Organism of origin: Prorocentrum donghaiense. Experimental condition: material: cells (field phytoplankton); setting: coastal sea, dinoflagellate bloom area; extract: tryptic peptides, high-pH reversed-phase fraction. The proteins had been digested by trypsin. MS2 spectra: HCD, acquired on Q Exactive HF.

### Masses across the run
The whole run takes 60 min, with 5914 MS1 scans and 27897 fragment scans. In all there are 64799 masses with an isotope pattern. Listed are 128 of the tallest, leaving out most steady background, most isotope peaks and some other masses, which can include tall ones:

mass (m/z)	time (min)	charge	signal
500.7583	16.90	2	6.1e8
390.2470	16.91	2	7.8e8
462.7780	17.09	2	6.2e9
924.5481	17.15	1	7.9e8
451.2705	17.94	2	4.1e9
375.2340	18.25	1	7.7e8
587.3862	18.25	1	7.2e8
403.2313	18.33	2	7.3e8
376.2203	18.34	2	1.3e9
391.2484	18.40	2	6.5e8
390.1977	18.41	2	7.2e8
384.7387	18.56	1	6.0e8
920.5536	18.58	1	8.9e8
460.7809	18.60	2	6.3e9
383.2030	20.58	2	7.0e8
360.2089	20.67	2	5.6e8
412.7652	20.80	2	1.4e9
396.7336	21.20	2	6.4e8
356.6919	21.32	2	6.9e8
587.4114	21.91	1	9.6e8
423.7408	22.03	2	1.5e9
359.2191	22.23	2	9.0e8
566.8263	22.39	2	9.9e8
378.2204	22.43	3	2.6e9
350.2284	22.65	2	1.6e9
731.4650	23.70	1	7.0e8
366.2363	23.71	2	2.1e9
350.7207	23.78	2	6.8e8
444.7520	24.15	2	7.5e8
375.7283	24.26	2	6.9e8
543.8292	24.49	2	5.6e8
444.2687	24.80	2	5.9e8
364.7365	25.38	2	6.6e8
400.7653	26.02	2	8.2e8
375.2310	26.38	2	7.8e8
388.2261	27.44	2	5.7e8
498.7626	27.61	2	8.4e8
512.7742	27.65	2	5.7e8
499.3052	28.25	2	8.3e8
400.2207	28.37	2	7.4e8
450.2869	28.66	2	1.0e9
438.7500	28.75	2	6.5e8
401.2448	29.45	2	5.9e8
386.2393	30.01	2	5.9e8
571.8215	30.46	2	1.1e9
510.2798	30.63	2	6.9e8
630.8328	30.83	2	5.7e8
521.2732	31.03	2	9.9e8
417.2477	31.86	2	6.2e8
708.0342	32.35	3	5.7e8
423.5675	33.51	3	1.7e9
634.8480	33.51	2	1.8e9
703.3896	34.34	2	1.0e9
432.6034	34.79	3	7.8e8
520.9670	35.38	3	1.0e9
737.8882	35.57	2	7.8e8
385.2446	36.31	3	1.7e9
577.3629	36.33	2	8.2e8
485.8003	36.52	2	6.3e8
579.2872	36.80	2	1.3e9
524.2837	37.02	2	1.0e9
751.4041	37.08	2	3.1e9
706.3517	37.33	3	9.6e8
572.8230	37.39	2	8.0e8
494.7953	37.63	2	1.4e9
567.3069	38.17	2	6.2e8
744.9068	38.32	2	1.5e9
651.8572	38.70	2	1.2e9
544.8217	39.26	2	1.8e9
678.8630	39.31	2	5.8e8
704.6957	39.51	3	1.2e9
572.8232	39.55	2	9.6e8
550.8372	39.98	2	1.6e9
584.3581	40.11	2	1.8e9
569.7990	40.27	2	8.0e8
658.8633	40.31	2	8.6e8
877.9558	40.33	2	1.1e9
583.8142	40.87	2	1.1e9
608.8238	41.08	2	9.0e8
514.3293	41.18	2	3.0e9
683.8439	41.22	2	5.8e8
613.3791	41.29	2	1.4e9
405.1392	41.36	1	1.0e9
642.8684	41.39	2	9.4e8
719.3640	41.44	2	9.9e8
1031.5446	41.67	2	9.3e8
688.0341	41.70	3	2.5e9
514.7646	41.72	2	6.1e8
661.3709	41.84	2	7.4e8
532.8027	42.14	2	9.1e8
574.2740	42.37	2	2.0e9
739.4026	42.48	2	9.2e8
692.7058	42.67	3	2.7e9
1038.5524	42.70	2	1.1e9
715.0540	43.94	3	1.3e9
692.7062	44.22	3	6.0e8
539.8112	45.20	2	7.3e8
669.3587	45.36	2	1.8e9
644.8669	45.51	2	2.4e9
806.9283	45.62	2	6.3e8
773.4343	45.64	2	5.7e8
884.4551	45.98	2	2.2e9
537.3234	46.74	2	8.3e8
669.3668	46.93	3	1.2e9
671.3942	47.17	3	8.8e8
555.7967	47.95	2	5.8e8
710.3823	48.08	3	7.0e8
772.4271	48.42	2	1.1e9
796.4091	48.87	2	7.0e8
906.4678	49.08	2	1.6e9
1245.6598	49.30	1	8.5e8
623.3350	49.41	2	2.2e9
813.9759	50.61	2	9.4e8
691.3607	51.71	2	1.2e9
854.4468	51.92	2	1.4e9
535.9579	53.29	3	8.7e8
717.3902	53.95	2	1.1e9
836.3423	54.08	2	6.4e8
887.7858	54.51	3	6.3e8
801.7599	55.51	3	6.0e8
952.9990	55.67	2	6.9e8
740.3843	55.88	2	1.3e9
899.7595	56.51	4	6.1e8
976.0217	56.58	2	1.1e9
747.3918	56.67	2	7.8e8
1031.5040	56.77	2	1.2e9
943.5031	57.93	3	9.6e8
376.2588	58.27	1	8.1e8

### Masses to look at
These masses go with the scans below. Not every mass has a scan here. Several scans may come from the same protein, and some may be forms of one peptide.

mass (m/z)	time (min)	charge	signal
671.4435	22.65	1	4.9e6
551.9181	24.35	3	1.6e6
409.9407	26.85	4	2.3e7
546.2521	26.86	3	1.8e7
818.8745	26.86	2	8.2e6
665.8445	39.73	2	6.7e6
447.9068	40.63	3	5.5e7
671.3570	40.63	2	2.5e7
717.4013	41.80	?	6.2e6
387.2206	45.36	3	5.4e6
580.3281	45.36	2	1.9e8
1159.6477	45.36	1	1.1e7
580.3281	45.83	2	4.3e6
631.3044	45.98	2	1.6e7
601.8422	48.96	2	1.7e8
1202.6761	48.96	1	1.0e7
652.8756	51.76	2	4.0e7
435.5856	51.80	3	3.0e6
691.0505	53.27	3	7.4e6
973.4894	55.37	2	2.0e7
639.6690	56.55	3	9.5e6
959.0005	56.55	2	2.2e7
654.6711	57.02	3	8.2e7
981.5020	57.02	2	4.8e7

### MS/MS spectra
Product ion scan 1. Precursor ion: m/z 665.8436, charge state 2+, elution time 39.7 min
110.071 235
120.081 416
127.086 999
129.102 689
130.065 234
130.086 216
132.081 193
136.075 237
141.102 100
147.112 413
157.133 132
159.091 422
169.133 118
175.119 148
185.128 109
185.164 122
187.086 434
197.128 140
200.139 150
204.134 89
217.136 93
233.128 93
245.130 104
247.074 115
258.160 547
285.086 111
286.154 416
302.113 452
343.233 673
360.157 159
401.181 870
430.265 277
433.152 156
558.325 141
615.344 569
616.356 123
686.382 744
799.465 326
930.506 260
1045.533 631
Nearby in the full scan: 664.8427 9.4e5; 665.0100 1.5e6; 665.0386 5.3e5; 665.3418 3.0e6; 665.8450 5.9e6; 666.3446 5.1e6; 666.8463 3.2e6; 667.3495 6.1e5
Candidate peptides:
#1 VWDMLAGGASPVK - firm, 99%
Source protein: U3 small nucleolar RNA-associated protein 15 C-terminal domain-containing protein (PCOR1329_LOCUS68731, A0ABN9WMD3, Prorocentrum cordatum)
Annotated peaks: 129.102 is y1-H2O, 130.086 is y1-NH3, 147.112 is y1, 157.133 is int(LA-CO), 159.091 is immonium W, 169.133 is int(PV-CO), 185.128 is int(LA), 197.128 is int(PV), 217.136 is int(ML-CO), 245.130 is int(ML), 247.074 is int(DM), 258.160 is a2, 286.154 is b2, 302.113 is int(WD), 343.233 is y3, 360.157 is int(DML), 401.181 is b3, 430.265 is y4, 433.152 is int(WDM), 558.325 is y6, 615.344 is y7, 686.382 is y8, 799.465 is y9, 930.506 is y10, 1045.533 is y11

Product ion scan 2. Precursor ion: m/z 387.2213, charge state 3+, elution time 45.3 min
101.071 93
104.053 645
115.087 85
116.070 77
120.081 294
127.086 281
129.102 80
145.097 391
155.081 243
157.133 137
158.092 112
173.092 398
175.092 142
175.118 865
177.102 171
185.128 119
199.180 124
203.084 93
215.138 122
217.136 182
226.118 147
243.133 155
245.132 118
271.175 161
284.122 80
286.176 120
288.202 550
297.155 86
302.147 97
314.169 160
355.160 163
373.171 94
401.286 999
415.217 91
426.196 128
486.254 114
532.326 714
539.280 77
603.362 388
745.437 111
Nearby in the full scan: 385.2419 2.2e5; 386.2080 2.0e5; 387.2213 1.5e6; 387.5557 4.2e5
Candidate peptides:
#1 TAIEAAAMLLR - firm, 99%
Source protein: T-complex protein 1 subunit gamma (PCOR1329_LOCUS36525, A0ABN9T8B0, Prorocentrum cordatum)
Annotated peaks: 104.053 is immonium M, 145.097 is a2, 155.081 is b2-H2O, 157.133 is int(AI-CO), 158.092 is y1-NH3, 173.092 is b2, 175.118 is y1, 185.128 is int(AI), 203.084 is int(AM), 215.138 is int(IE-CO), 217.136 is int(ML-CO), 243.133 is int(IE), 245.132 is int(ML), 271.175 is y2-NH3, 286.176 is b3, 288.202 is y2, 314.169 is int(AIE), 401.286 is y3, 415.217 is b4, 486.254 is b5, 532.326 is y4, 539.280 is b6-H2O, 603.362 is y5, 745.437 is y7

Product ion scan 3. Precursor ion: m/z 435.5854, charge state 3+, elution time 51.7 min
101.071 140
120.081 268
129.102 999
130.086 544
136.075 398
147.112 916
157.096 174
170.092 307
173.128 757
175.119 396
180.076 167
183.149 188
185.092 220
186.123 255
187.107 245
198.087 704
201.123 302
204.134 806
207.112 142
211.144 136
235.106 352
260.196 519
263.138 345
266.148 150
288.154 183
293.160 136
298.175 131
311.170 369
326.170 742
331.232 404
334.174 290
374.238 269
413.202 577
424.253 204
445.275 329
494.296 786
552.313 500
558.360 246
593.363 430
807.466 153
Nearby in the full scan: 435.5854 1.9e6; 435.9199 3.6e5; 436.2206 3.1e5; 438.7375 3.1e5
Candidate peptides:
#1 TVSPLDVVYALK - firm, 99%
Source protein: a variant or close relative of Histone H4 (PMIC02512_LOCUS3209, A0A7S2X4X7, Prorocentrum micans)
Annotated peaks: 129.102 is y1-H2O, 130.086 is y1-NH3, 136.075 is immonium Y, 147.112 is y1, 173.128 is a2, 201.123 is b2, 260.196 is y2, 288.154 is b3, 298.175 is int(SPL), 326.170 is int(PLD), 331.232 is y3, 334.174 is int(VYA), 413.202 is int(SPLD), 494.296 is y4, 593.363 is y5, 807.466 is y7

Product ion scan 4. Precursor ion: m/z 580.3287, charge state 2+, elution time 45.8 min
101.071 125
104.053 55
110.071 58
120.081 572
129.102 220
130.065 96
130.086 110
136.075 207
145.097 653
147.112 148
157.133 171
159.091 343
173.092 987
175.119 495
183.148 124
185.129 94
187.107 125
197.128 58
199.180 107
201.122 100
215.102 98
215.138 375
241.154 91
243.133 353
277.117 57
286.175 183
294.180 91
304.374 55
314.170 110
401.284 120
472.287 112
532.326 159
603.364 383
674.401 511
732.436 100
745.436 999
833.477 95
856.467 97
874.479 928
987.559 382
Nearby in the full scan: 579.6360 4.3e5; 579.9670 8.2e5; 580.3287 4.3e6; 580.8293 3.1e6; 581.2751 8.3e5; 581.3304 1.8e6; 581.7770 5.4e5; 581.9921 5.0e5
Same neutral mass as scan 2, in a different charge state. Recurring here: that scan's b2, b3, y1, y3, y4, y5 and y7.
Candidate peptides:
#1 TAIEAAAMLLR - firm, 99%
Source protein: T-complex protein 1 subunit gamma (PCOR1329_LOCUS36525, A0ABN9T8B0, Prorocentrum cordatum)
Annotated peaks: 104.053 is immonium M, 145.097 is a2, 157.133 is int(AI-CO), 173.092 is b2, 175.119 is y1, 185.129 is int(AI), 215.138 is int(IE-CO), 243.133 is int(IE), 286.175 is b3, 314.170 is int(AIE), 401.284 is y3, 532.326 is y4, 603.364 is y5, 674.401 is y6, 745.436 is y7, 856.467 is y8-H2O, 874.479 is y8, 987.559 is y9

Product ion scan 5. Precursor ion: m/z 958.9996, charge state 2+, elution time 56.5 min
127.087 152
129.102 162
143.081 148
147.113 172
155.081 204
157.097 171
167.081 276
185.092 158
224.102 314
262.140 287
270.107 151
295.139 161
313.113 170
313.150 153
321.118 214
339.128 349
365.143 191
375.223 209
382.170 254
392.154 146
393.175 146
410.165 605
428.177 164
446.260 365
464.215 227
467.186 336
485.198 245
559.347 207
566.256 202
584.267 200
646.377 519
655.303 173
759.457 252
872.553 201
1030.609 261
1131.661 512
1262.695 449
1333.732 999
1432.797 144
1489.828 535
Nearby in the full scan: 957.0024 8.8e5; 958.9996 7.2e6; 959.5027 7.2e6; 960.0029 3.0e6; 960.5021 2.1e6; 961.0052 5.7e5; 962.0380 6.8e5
Candidate peptides:
#1 DGPSAGVAMTSALLSLALDK - firm, 99%
Source protein: Lon proteolytic domain-containing protein (PCOR1329_LOCUS40397, A0ABN9TM32, Prorocentrum cordatum)
Annotated peaks: 127.087 is int(GP-CO), 129.102 is y1-H2O, 147.113 is y1, 155.081 is int(GP), 157.097 is int(GV), 167.081 is int(PS-H2O), 185.092 is int(PS), 262.140 is y2, 270.107 is b3, 313.150 is int(GPSA), 339.128 is b4-H2O, 375.223 is y3, 410.165 is b5-H2O, 428.177 is b5, 446.260 is y4, 467.186 is b6-H2O, 485.198 is b6, 559.347 is y5, 566.256 is b7-H2O, 584.267 is b7, 646.377 is y6, 655.303 is b8, 759.457 is y7, 1030.609 is y10, 1131.661 is y11, 1262.695 is y12, 1333.732 is y13, 1432.797 is y14, 1489.828 is y15

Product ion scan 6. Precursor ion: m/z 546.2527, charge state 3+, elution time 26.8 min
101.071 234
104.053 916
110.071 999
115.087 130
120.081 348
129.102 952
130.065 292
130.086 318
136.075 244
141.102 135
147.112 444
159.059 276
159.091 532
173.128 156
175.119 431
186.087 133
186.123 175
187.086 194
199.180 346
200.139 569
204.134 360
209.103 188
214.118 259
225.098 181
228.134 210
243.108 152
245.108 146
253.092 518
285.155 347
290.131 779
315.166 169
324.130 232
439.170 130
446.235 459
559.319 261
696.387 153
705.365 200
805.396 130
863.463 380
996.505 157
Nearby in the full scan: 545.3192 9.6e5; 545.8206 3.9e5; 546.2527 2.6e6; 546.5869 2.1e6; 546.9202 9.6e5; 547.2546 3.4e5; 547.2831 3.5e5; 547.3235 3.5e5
Candidate peptides:
#1 MWDHAWNHINQGK - firm, 99%
Source protein: Uncharacterized protein (PCOR1329_LOCUS11393, A0ABN9QIN9, Prorocentrum cordatum)
Annotated peaks: 101.071 is immonium Q, 104.053 is immonium M, 110.071 is immonium H, 129.102 is y1-H2O, 130.086 is y1-NH3, 147.112 is y1, 159.091 is immonium W, 186.087 is int(QG), 186.123 is y2-H2O, 200.139 is int(IN-CO), 204.134 is y2, 209.103 is int(HA), 225.098 is int(DH-CO), 228.134 is int(IN), 243.108 is int(NQ), 253.092 is int(DH), 290.131 is a2, 315.166 is y3-NH3, 324.130 is int(DHA), 439.170 is int(WDH), 446.235 is y4, 559.319 is y5, 996.505 is y8

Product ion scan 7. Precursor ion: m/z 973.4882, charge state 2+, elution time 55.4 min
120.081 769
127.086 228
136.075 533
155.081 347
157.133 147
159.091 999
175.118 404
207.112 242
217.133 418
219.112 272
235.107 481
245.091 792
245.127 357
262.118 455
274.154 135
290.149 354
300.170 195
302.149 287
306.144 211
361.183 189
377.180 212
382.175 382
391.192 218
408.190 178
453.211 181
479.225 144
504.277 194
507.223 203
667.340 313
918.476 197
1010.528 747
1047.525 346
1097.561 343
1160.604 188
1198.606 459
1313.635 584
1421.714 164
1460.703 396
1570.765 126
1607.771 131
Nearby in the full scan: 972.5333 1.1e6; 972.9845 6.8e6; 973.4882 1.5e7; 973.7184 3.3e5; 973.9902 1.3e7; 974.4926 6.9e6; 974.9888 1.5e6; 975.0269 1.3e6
Candidate peptides:
#1 ALGPFFDTSPFVYITDR - firm, 99%
Source protein: ABC transporter domain-containing protein (PCOR1329_LOCUS52772, A0ABN9UY55, Prorocentrum cordatum)
Annotated peaks: 120.081 is immonium F, 127.086 is int(GP-CO), 136.075 is immonium Y, 155.081 is int(GP), 157.133 is a2, 175.118 is y1, 217.133 is int(PF-CO), 245.127 is int(PF), 290.149 is y2, 302.149 is int(GPF), 391.192 is y3, 504.277 is y4, 507.223 is int(PFFD), 667.340 is y5, 1010.528 is y8, 1097.561 is y9, 1198.606 is y10, 1313.635 is y11, 1460.703 is y12, 1607.771 is y13

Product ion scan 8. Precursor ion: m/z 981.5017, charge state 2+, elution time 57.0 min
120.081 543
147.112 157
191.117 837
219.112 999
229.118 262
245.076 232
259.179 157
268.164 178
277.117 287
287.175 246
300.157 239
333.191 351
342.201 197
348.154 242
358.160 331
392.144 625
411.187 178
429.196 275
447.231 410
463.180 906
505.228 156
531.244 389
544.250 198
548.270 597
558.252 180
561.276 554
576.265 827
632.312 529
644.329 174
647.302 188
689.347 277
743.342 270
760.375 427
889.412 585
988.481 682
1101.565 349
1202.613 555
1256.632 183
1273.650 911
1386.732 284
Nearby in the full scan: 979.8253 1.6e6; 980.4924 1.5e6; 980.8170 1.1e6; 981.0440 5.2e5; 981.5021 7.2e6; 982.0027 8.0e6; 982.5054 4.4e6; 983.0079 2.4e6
Candidate peptides:
#1 Q[+0.9840]FEGLIATLVEQANNWK - firm, 99%
Source protein: a variant or close relative of Cilia- and flagella-associated protein 206 (PCOR1329_LOCUS70294, A0ABN9WSZ1, Prorocentrum cordatum)
Annotated peaks: 120.081 is immonium F, 147.112 is y1, 229.118 is int(VE), 277.117 is b2, 300.157 is int(EGL), 333.191 is y2, 342.201 is int(LVE), 447.231 is y3, 463.180 is b4, 544.250 is y4-NH3, 548.270 is a5, 558.252 is b5-H2O, 561.276 is y4, 576.265 is b5, 632.312 is y5, 689.347 is b6, 743.342 is y6-NH3, 889.412 is y7, 988.481 is y8, 1101.565 is y9, 1256.632 is y11-NH3, 1273.650 is y11, 1386.732 is y12

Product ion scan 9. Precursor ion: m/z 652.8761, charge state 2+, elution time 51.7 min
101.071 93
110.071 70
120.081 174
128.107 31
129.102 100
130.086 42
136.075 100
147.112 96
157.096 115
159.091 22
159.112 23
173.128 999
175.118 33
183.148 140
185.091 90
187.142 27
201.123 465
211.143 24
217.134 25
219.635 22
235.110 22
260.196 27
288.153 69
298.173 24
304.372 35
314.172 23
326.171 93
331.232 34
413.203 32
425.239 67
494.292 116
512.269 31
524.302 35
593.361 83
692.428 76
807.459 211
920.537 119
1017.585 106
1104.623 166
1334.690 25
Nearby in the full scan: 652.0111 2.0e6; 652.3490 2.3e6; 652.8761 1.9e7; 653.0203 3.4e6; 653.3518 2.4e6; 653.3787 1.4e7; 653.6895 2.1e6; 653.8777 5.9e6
Same neutral mass as scan 3, at another charge and at about the same time. The peaks in common include scan 3's b2, b3, y1, y2, y3, y4, y5 and y7.
Candidate peptides:
#1 TVSPLDVVYALK - firm, 99%
Source protein: a variant or close relative of Histone H4 (PMIC02512_LOCUS3209, A0A7S2X4X7, Prorocentrum micans)
Annotated peaks: 129.102 is y1-H2O, 130.086 is y1-NH3, 136.075 is immonium Y, 147.112 is y1, 157.096 is int(SP-CO), 173.128 is a2, 183.148 is int(PL-CO), 185.091 is int(SP), 201.123 is b2, 211.143 is int(PL), 260.196 is y2, 288.153 is b3, 298.173 is int(SPL), 326.171 is int(PLD), 331.232 is y3, 413.203 is int(SPLD), 425.239 is int(PLDV), 494.292 is y4, 524.302 is int(PLDVV), 593.361 is y5, 692.428 is y6, 807.459 is y7, 920.537 is y8, 1017.585 is y9, 1104.623 is y10

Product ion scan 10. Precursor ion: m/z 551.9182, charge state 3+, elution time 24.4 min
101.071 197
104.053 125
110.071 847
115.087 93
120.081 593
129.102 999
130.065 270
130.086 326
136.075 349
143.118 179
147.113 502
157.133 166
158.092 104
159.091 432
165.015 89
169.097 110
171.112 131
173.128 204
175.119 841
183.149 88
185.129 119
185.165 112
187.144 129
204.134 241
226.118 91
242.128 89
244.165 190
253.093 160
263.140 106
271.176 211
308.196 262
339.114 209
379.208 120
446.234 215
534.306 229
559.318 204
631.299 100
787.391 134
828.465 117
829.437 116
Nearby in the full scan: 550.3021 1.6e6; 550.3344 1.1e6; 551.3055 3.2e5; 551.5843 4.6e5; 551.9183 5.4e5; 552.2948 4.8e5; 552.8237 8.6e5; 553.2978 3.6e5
Candidate peptides:
#1 M[+15.9949]WDHAWNHINQGK via the M+1 peak - speculative, 20%
#2 MWDHAW[+15.9949]NHINQGK via the M+1 peak - speculative, 20%
#3 MW[+15.9949]DHAWNHINQGK via the M+1 peak - speculative, 15%
#4 MWDHAWNH[+15.9949]INQGK via the M+1 peak - speculative, 5%
Too few site-determining ions to place the modification firmly.
Source protein: Uncharacterized protein (PCOR1329_LOCUS11393, A0ABN9QIN9, Prorocentrum cordatum), if the peptide is right
Annotated peaks, taking the likeliest candidate: 101.071 is immonium Q, 104.053 is immonium M, 110.071 is immonium H, 129.102 is y1-H2O, 130.086 is y1-NH3, 147.113 is y1, 159.091 is immonium W, 204.134 is y2, 446.234 is y4, 559.318 is y5

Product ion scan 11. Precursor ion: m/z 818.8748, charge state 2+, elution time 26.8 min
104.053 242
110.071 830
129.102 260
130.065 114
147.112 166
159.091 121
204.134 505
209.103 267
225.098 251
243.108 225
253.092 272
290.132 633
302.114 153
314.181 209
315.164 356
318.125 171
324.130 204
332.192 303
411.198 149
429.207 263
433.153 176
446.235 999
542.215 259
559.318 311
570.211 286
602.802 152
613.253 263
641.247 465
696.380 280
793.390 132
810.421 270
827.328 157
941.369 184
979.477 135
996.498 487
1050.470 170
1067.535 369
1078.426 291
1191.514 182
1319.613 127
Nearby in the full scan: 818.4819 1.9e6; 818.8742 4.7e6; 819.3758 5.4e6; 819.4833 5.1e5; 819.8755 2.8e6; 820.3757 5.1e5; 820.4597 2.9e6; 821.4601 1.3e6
The same neutral mass as scan 6, at another charge and at about the same time. The peaks in common include that scan's y1, y2, y4, y5 and y8.
Candidate peptides:
#1 MWDHAWNHINQGK - firm, 99%
Source protein: Uncharacterized protein (PCOR1329_LOCUS11393, A0ABN9QIN9, Prorocentrum cordatum)
Annotated peaks: 104.053 is immonium M, 110.071 is immonium H, 129.102 is y1-H2O, 147.112 is y1, 159.091 is immonium W, 204.134 is y2, 209.103 is int(HA), 225.098 is int(DH-CO), 243.108 is int(NQ), 253.092 is int(DH), 290.132 is a2, 302.114 is int(WD), 314.181 is y3-H2O, 315.164 is y3-NH3, 318.125 is b2, 324.130 is int(DHA), 332.192 is y3, 429.207 is y4-NH3, 433.153 is b3, 446.235 is y4, 542.215 is a4, 559.318 is y5, 570.211 is b4, 602.802 is y10^2, 613.253 is a5, 641.247 is b5, 696.380 is y6, 793.390 is y7-NH3, 810.421 is y7, 827.328 is b6, 941.369 is b7, 979.477 is y8-NH3, 996.498 is y8, 1067.535 is y9, 1078.426 is b8, 1191.514 is b9, 1319.613 is y11

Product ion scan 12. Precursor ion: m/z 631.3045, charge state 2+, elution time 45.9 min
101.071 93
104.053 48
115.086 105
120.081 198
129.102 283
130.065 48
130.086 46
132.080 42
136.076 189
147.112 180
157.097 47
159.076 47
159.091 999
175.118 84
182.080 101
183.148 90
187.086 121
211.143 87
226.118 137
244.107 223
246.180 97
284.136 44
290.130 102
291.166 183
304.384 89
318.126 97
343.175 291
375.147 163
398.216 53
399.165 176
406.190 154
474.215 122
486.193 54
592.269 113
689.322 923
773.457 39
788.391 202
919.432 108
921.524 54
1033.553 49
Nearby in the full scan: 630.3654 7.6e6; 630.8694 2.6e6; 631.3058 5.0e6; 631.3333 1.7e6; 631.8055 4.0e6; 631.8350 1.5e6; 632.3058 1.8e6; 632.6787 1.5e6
Candidate peptides:
#1 VGWMVPWDSGK - firm, 99%
Source protein: EF-hand domain-containing protein (PCOR1329_LOCUS23331, A0ABN9RT16, Prorocentrum cordatum)
Annotated peaks: 104.053 is immonium M, 129.102 is a2, 130.086 is y1-NH3, 147.112 is y1, 157.097 is b2, 159.091 is immonium W, 244.107 is int(GW), 284.136 is int(PW), 290.130 is int(WM-CO), 291.166 is y3, 318.126 is int(WM), 343.175 is b3, 375.147 is int(GWM), 399.165 is int(PWD), 406.190 is y4, 474.215 is b4, 486.193 is int(PWDS), 592.269 is y5, 689.322 is y6, 788.391 is y7, 919.432 is y8

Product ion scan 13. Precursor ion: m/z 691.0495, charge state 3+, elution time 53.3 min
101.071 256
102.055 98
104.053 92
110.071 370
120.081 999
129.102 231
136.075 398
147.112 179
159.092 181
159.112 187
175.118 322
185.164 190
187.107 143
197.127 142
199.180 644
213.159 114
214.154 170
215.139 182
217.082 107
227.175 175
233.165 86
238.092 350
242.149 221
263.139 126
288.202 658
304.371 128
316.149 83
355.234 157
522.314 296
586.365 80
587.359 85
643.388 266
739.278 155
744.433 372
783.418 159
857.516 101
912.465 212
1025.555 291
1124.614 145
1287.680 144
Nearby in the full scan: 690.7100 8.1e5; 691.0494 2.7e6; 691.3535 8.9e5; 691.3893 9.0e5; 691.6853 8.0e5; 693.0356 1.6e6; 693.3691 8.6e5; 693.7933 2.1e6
Candidate peptides:
#1 IIQITDVYVLENFPHLR via the M+1 peak - firm, 99%
Source protein: EF-hand domain-containing protein (PCOR1329_LOCUS59897, A0ABN9VRX5, Prorocentrum cordatum)
Annotated peaks: 101.071 is immonium Q, 102.055 is immonium E, 110.071 is immonium H, 120.081 is immonium F, 136.075 is immonium Y, 175.118 is y1, 185.164 is int(VL-CO), 197.127 is int(IT-H2O), 199.180 is a2, 213.159 is int(VL), 214.154 is int(IQ-CO), 215.139 is int(IT), 217.082 is int(TD), 227.175 is b2, 242.149 is int(IQ), 263.139 is int(VY), 288.202 is y2, 316.149 is int(TDV), 355.234 is b3, 522.314 is y4, 783.418 is y6, 912.465 is y7, 1025.555 is y8, 1124.614 is y9, 1287.680 is y10

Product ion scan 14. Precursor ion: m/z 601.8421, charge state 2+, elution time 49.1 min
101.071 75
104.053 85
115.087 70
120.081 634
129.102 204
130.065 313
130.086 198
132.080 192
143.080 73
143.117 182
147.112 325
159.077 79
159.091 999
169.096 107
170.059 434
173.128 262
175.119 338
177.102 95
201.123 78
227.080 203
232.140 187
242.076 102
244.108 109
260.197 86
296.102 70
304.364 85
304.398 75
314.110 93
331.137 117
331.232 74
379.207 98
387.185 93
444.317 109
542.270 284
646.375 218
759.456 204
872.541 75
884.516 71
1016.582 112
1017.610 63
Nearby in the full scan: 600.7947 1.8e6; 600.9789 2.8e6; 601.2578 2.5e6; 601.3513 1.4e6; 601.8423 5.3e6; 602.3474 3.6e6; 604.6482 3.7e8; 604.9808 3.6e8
Candidate peptides:
#1 WGSLISDLALK - firm, 99%
Source protein: T-complex protein 1 subunit gamma (PCOR1329_LOCUS36525, A0ABN9T8B0, Prorocentrum cordatum)
Annotated peaks: 129.102 is y1-H2O, 130.086 is y1-NH3, 147.112 is y1, 159.091 is immonium W, 244.108 is b2, 260.197 is y2, 331.137 is b3, 331.232 is y3, 387.185 is int(SDLA), 444.317 is y4, 646.375 is y6, 759.456 is y7, 872.541 is y8, 1016.582 is y10

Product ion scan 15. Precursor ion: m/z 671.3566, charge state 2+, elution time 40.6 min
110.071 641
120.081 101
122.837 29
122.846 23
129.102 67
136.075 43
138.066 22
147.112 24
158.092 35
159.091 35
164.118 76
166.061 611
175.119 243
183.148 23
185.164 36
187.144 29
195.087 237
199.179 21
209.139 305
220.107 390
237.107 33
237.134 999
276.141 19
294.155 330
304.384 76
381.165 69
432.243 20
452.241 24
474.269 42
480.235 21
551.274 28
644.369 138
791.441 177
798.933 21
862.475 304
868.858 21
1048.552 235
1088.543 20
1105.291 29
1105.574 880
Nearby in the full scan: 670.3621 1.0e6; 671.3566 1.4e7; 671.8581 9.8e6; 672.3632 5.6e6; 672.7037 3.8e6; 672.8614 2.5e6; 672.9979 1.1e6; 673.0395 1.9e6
Candidate peptides:
#1 VHGWAFGIGLER - firm, 99%
Source protein: FDX-ACB domain-containing protein (PCOR1329_LOCUS48550, A0ABN9ULJ9, Prorocentrum cordatum)
Annotated peaks: 110.071 is immonium H, 120.081 is immonium F, 158.092 is y1-NH3, 159.091 is immonium W, 175.119 is y1, 195.087 is int(HG), 209.139 is a2, 237.134 is b2, 276.141 is b3-H2O, 294.155 is b3, 381.165 is int(HGW), 452.241 is a4, 474.269 is y4, 480.235 is b4, 551.274 is b5, 644.369 is y6, 791.441 is y7, 862.475 is y8, 1048.552 is y9, 1088.543 is y10-NH3, 1105.574 is y10

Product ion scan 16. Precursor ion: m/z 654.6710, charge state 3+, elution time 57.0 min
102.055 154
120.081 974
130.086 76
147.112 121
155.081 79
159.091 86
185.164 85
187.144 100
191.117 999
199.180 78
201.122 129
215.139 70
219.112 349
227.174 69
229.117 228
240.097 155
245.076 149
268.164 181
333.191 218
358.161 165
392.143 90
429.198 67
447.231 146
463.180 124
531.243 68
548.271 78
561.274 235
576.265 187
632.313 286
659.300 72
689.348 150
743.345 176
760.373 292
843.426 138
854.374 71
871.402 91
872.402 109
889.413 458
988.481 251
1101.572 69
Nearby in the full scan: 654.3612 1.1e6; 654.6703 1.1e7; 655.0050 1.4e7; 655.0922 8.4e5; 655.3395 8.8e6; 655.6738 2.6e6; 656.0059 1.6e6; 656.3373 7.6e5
Same neutral mass as scan 8, in a different charge state and at about the same time. Shared peaks include that scan's y1, y2, y3, y4, y5, y7, y8 and y9.
Candidate peptides:
#1 Q[+0.9840]FEGLIATLVEQANNWK - firm, 98%
Source protein: a variant or close relative of Cilia- and flagella-associated protein 206 (PCOR1329_LOCUS70294, A0ABN9WSZ1, Prorocentrum cordatum)
Annotated peaks: 102.055 is a1, 120.081 is immonium F, 130.086 is y1-NH3, 147.112 is y1, 159.091 is immonium W, 187.144 is int(TL-CO), 199.180 is int(LI-CO), 201.122 is int(VE-CO), 215.139 is int(TL), 227.174 is int(LI), 229.117 is int(VE), 333.191 is y2, 447.231 is y3, 463.180 is b4, 548.271 is a5, 561.274 is y4, 576.265 is b5, 632.313 is y5, 689.348 is b6, 743.345 is y6-NH3, 843.426 is b8-H2O, 871.402 is y7-H2O, 889.413 is y7, 988.481 is y8, 1101.572 is y9

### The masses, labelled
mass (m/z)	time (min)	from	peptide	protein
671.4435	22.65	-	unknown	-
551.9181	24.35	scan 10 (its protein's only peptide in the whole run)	M[+15.9949]WDHAWNHINQGK via the M+1 peak (only a guess)	Uncharacterized protein (A0ABN9QIN9), if the peptide is right (rests on one peptide)
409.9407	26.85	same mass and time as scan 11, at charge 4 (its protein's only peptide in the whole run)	MWDHAWNHINQGK	Uncharacterized protein (A0ABN9QIN9) (rests on one peptide)
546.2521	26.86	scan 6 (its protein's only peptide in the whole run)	MWDHAWNHINQGK	Uncharacterized protein (A0ABN9QIN9) (rests on one peptide)
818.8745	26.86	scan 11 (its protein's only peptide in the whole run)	MWDHAWNHINQGK	Uncharacterized protein (A0ABN9QIN9) (rests on one peptide)
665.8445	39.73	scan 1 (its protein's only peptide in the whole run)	VWDMLAGGASPVK	U3 small nucleolar RNA-associated protein 15 C-terminal domain-containing protein (A0ABN9WMD3) (rests on one peptide)
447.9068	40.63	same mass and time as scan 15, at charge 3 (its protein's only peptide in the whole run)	VHGWAFGIGLER	FDX-ACB domain-containing protein (A0ABN9ULJ9) (rests on one peptide)
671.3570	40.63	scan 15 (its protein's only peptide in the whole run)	VHGWAFGIGLER	FDX-ACB domain-containing protein (A0ABN9ULJ9) (rests on one peptide)
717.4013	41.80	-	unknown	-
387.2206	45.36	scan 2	TAIEAAAMLLR	T-complex protein 1 subunit gamma (A0ABN9T8B0)
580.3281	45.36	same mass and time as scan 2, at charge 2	TAIEAAAMLLR	T-complex protein 1 subunit gamma (A0ABN9T8B0)
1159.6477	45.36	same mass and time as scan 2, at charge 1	TAIEAAAMLLR	T-complex protein 1 subunit gamma (A0ABN9T8B0)
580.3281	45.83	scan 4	TAIEAAAMLLR	T-complex protein 1 subunit gamma (A0ABN9T8B0)
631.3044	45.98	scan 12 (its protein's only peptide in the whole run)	VGWMVPWDSGK	EF-hand domain-containing protein (A0ABN9RT16) (rests on one peptide)
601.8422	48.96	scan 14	WGSLISDLALK	T-complex protein 1 subunit gamma (A0ABN9T8B0)
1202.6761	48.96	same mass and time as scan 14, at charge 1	WGSLISDLALK	T-complex protein 1 subunit gamma (A0ABN9T8B0)
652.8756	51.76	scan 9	TVSPLDVVYALK	a variant or close relative of Histone H4 (A0A7S2X4X7)
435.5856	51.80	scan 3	TVSPLDVVYALK	a variant or close relative of Histone H4 (A0A7S2X4X7)
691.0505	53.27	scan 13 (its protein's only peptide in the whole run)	IIQITDVYVLENFPHLR via the M+1 peak	EF-hand domain-containing protein (A0ABN9VRX5) (rests on one peptide)
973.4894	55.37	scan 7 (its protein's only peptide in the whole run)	ALGPFFDTSPFVYITDR	ABC transporter domain-containing protein (A0ABN9UY55) (rests on one peptide)
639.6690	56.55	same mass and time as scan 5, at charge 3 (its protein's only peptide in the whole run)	DGPSAGVAMTSALLSLALDK	Lon proteolytic domain-containing protein (A0ABN9TM32) (rests on one peptide)
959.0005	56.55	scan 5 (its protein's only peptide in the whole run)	DGPSAGVAMTSALLSLALDK	Lon proteolytic domain-containing protein (A0ABN9TM32) (rests on one peptide)
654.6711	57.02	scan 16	Q[+0.9840]FEGLIATLVEQANNWK	a variant or close relative of Cilia- and flagella-associated protein 206 (A0ABN9WSZ1)
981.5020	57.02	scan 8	Q[+0.9840]FEGLIATLVEQANNWK	a variant or close relative of Cilia- and flagella-associated protein 206 (A0ABN9WSZ1)

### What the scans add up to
- Scans 2, 4 and 14: 2 peptides of T-complex protein 1 subunit gamma (PCOR1329_LOCUS36525, A0ABN9T8B0, Prorocentrum cordatum). These scans cover residues 42-52 and 383-393 of its 429 residues.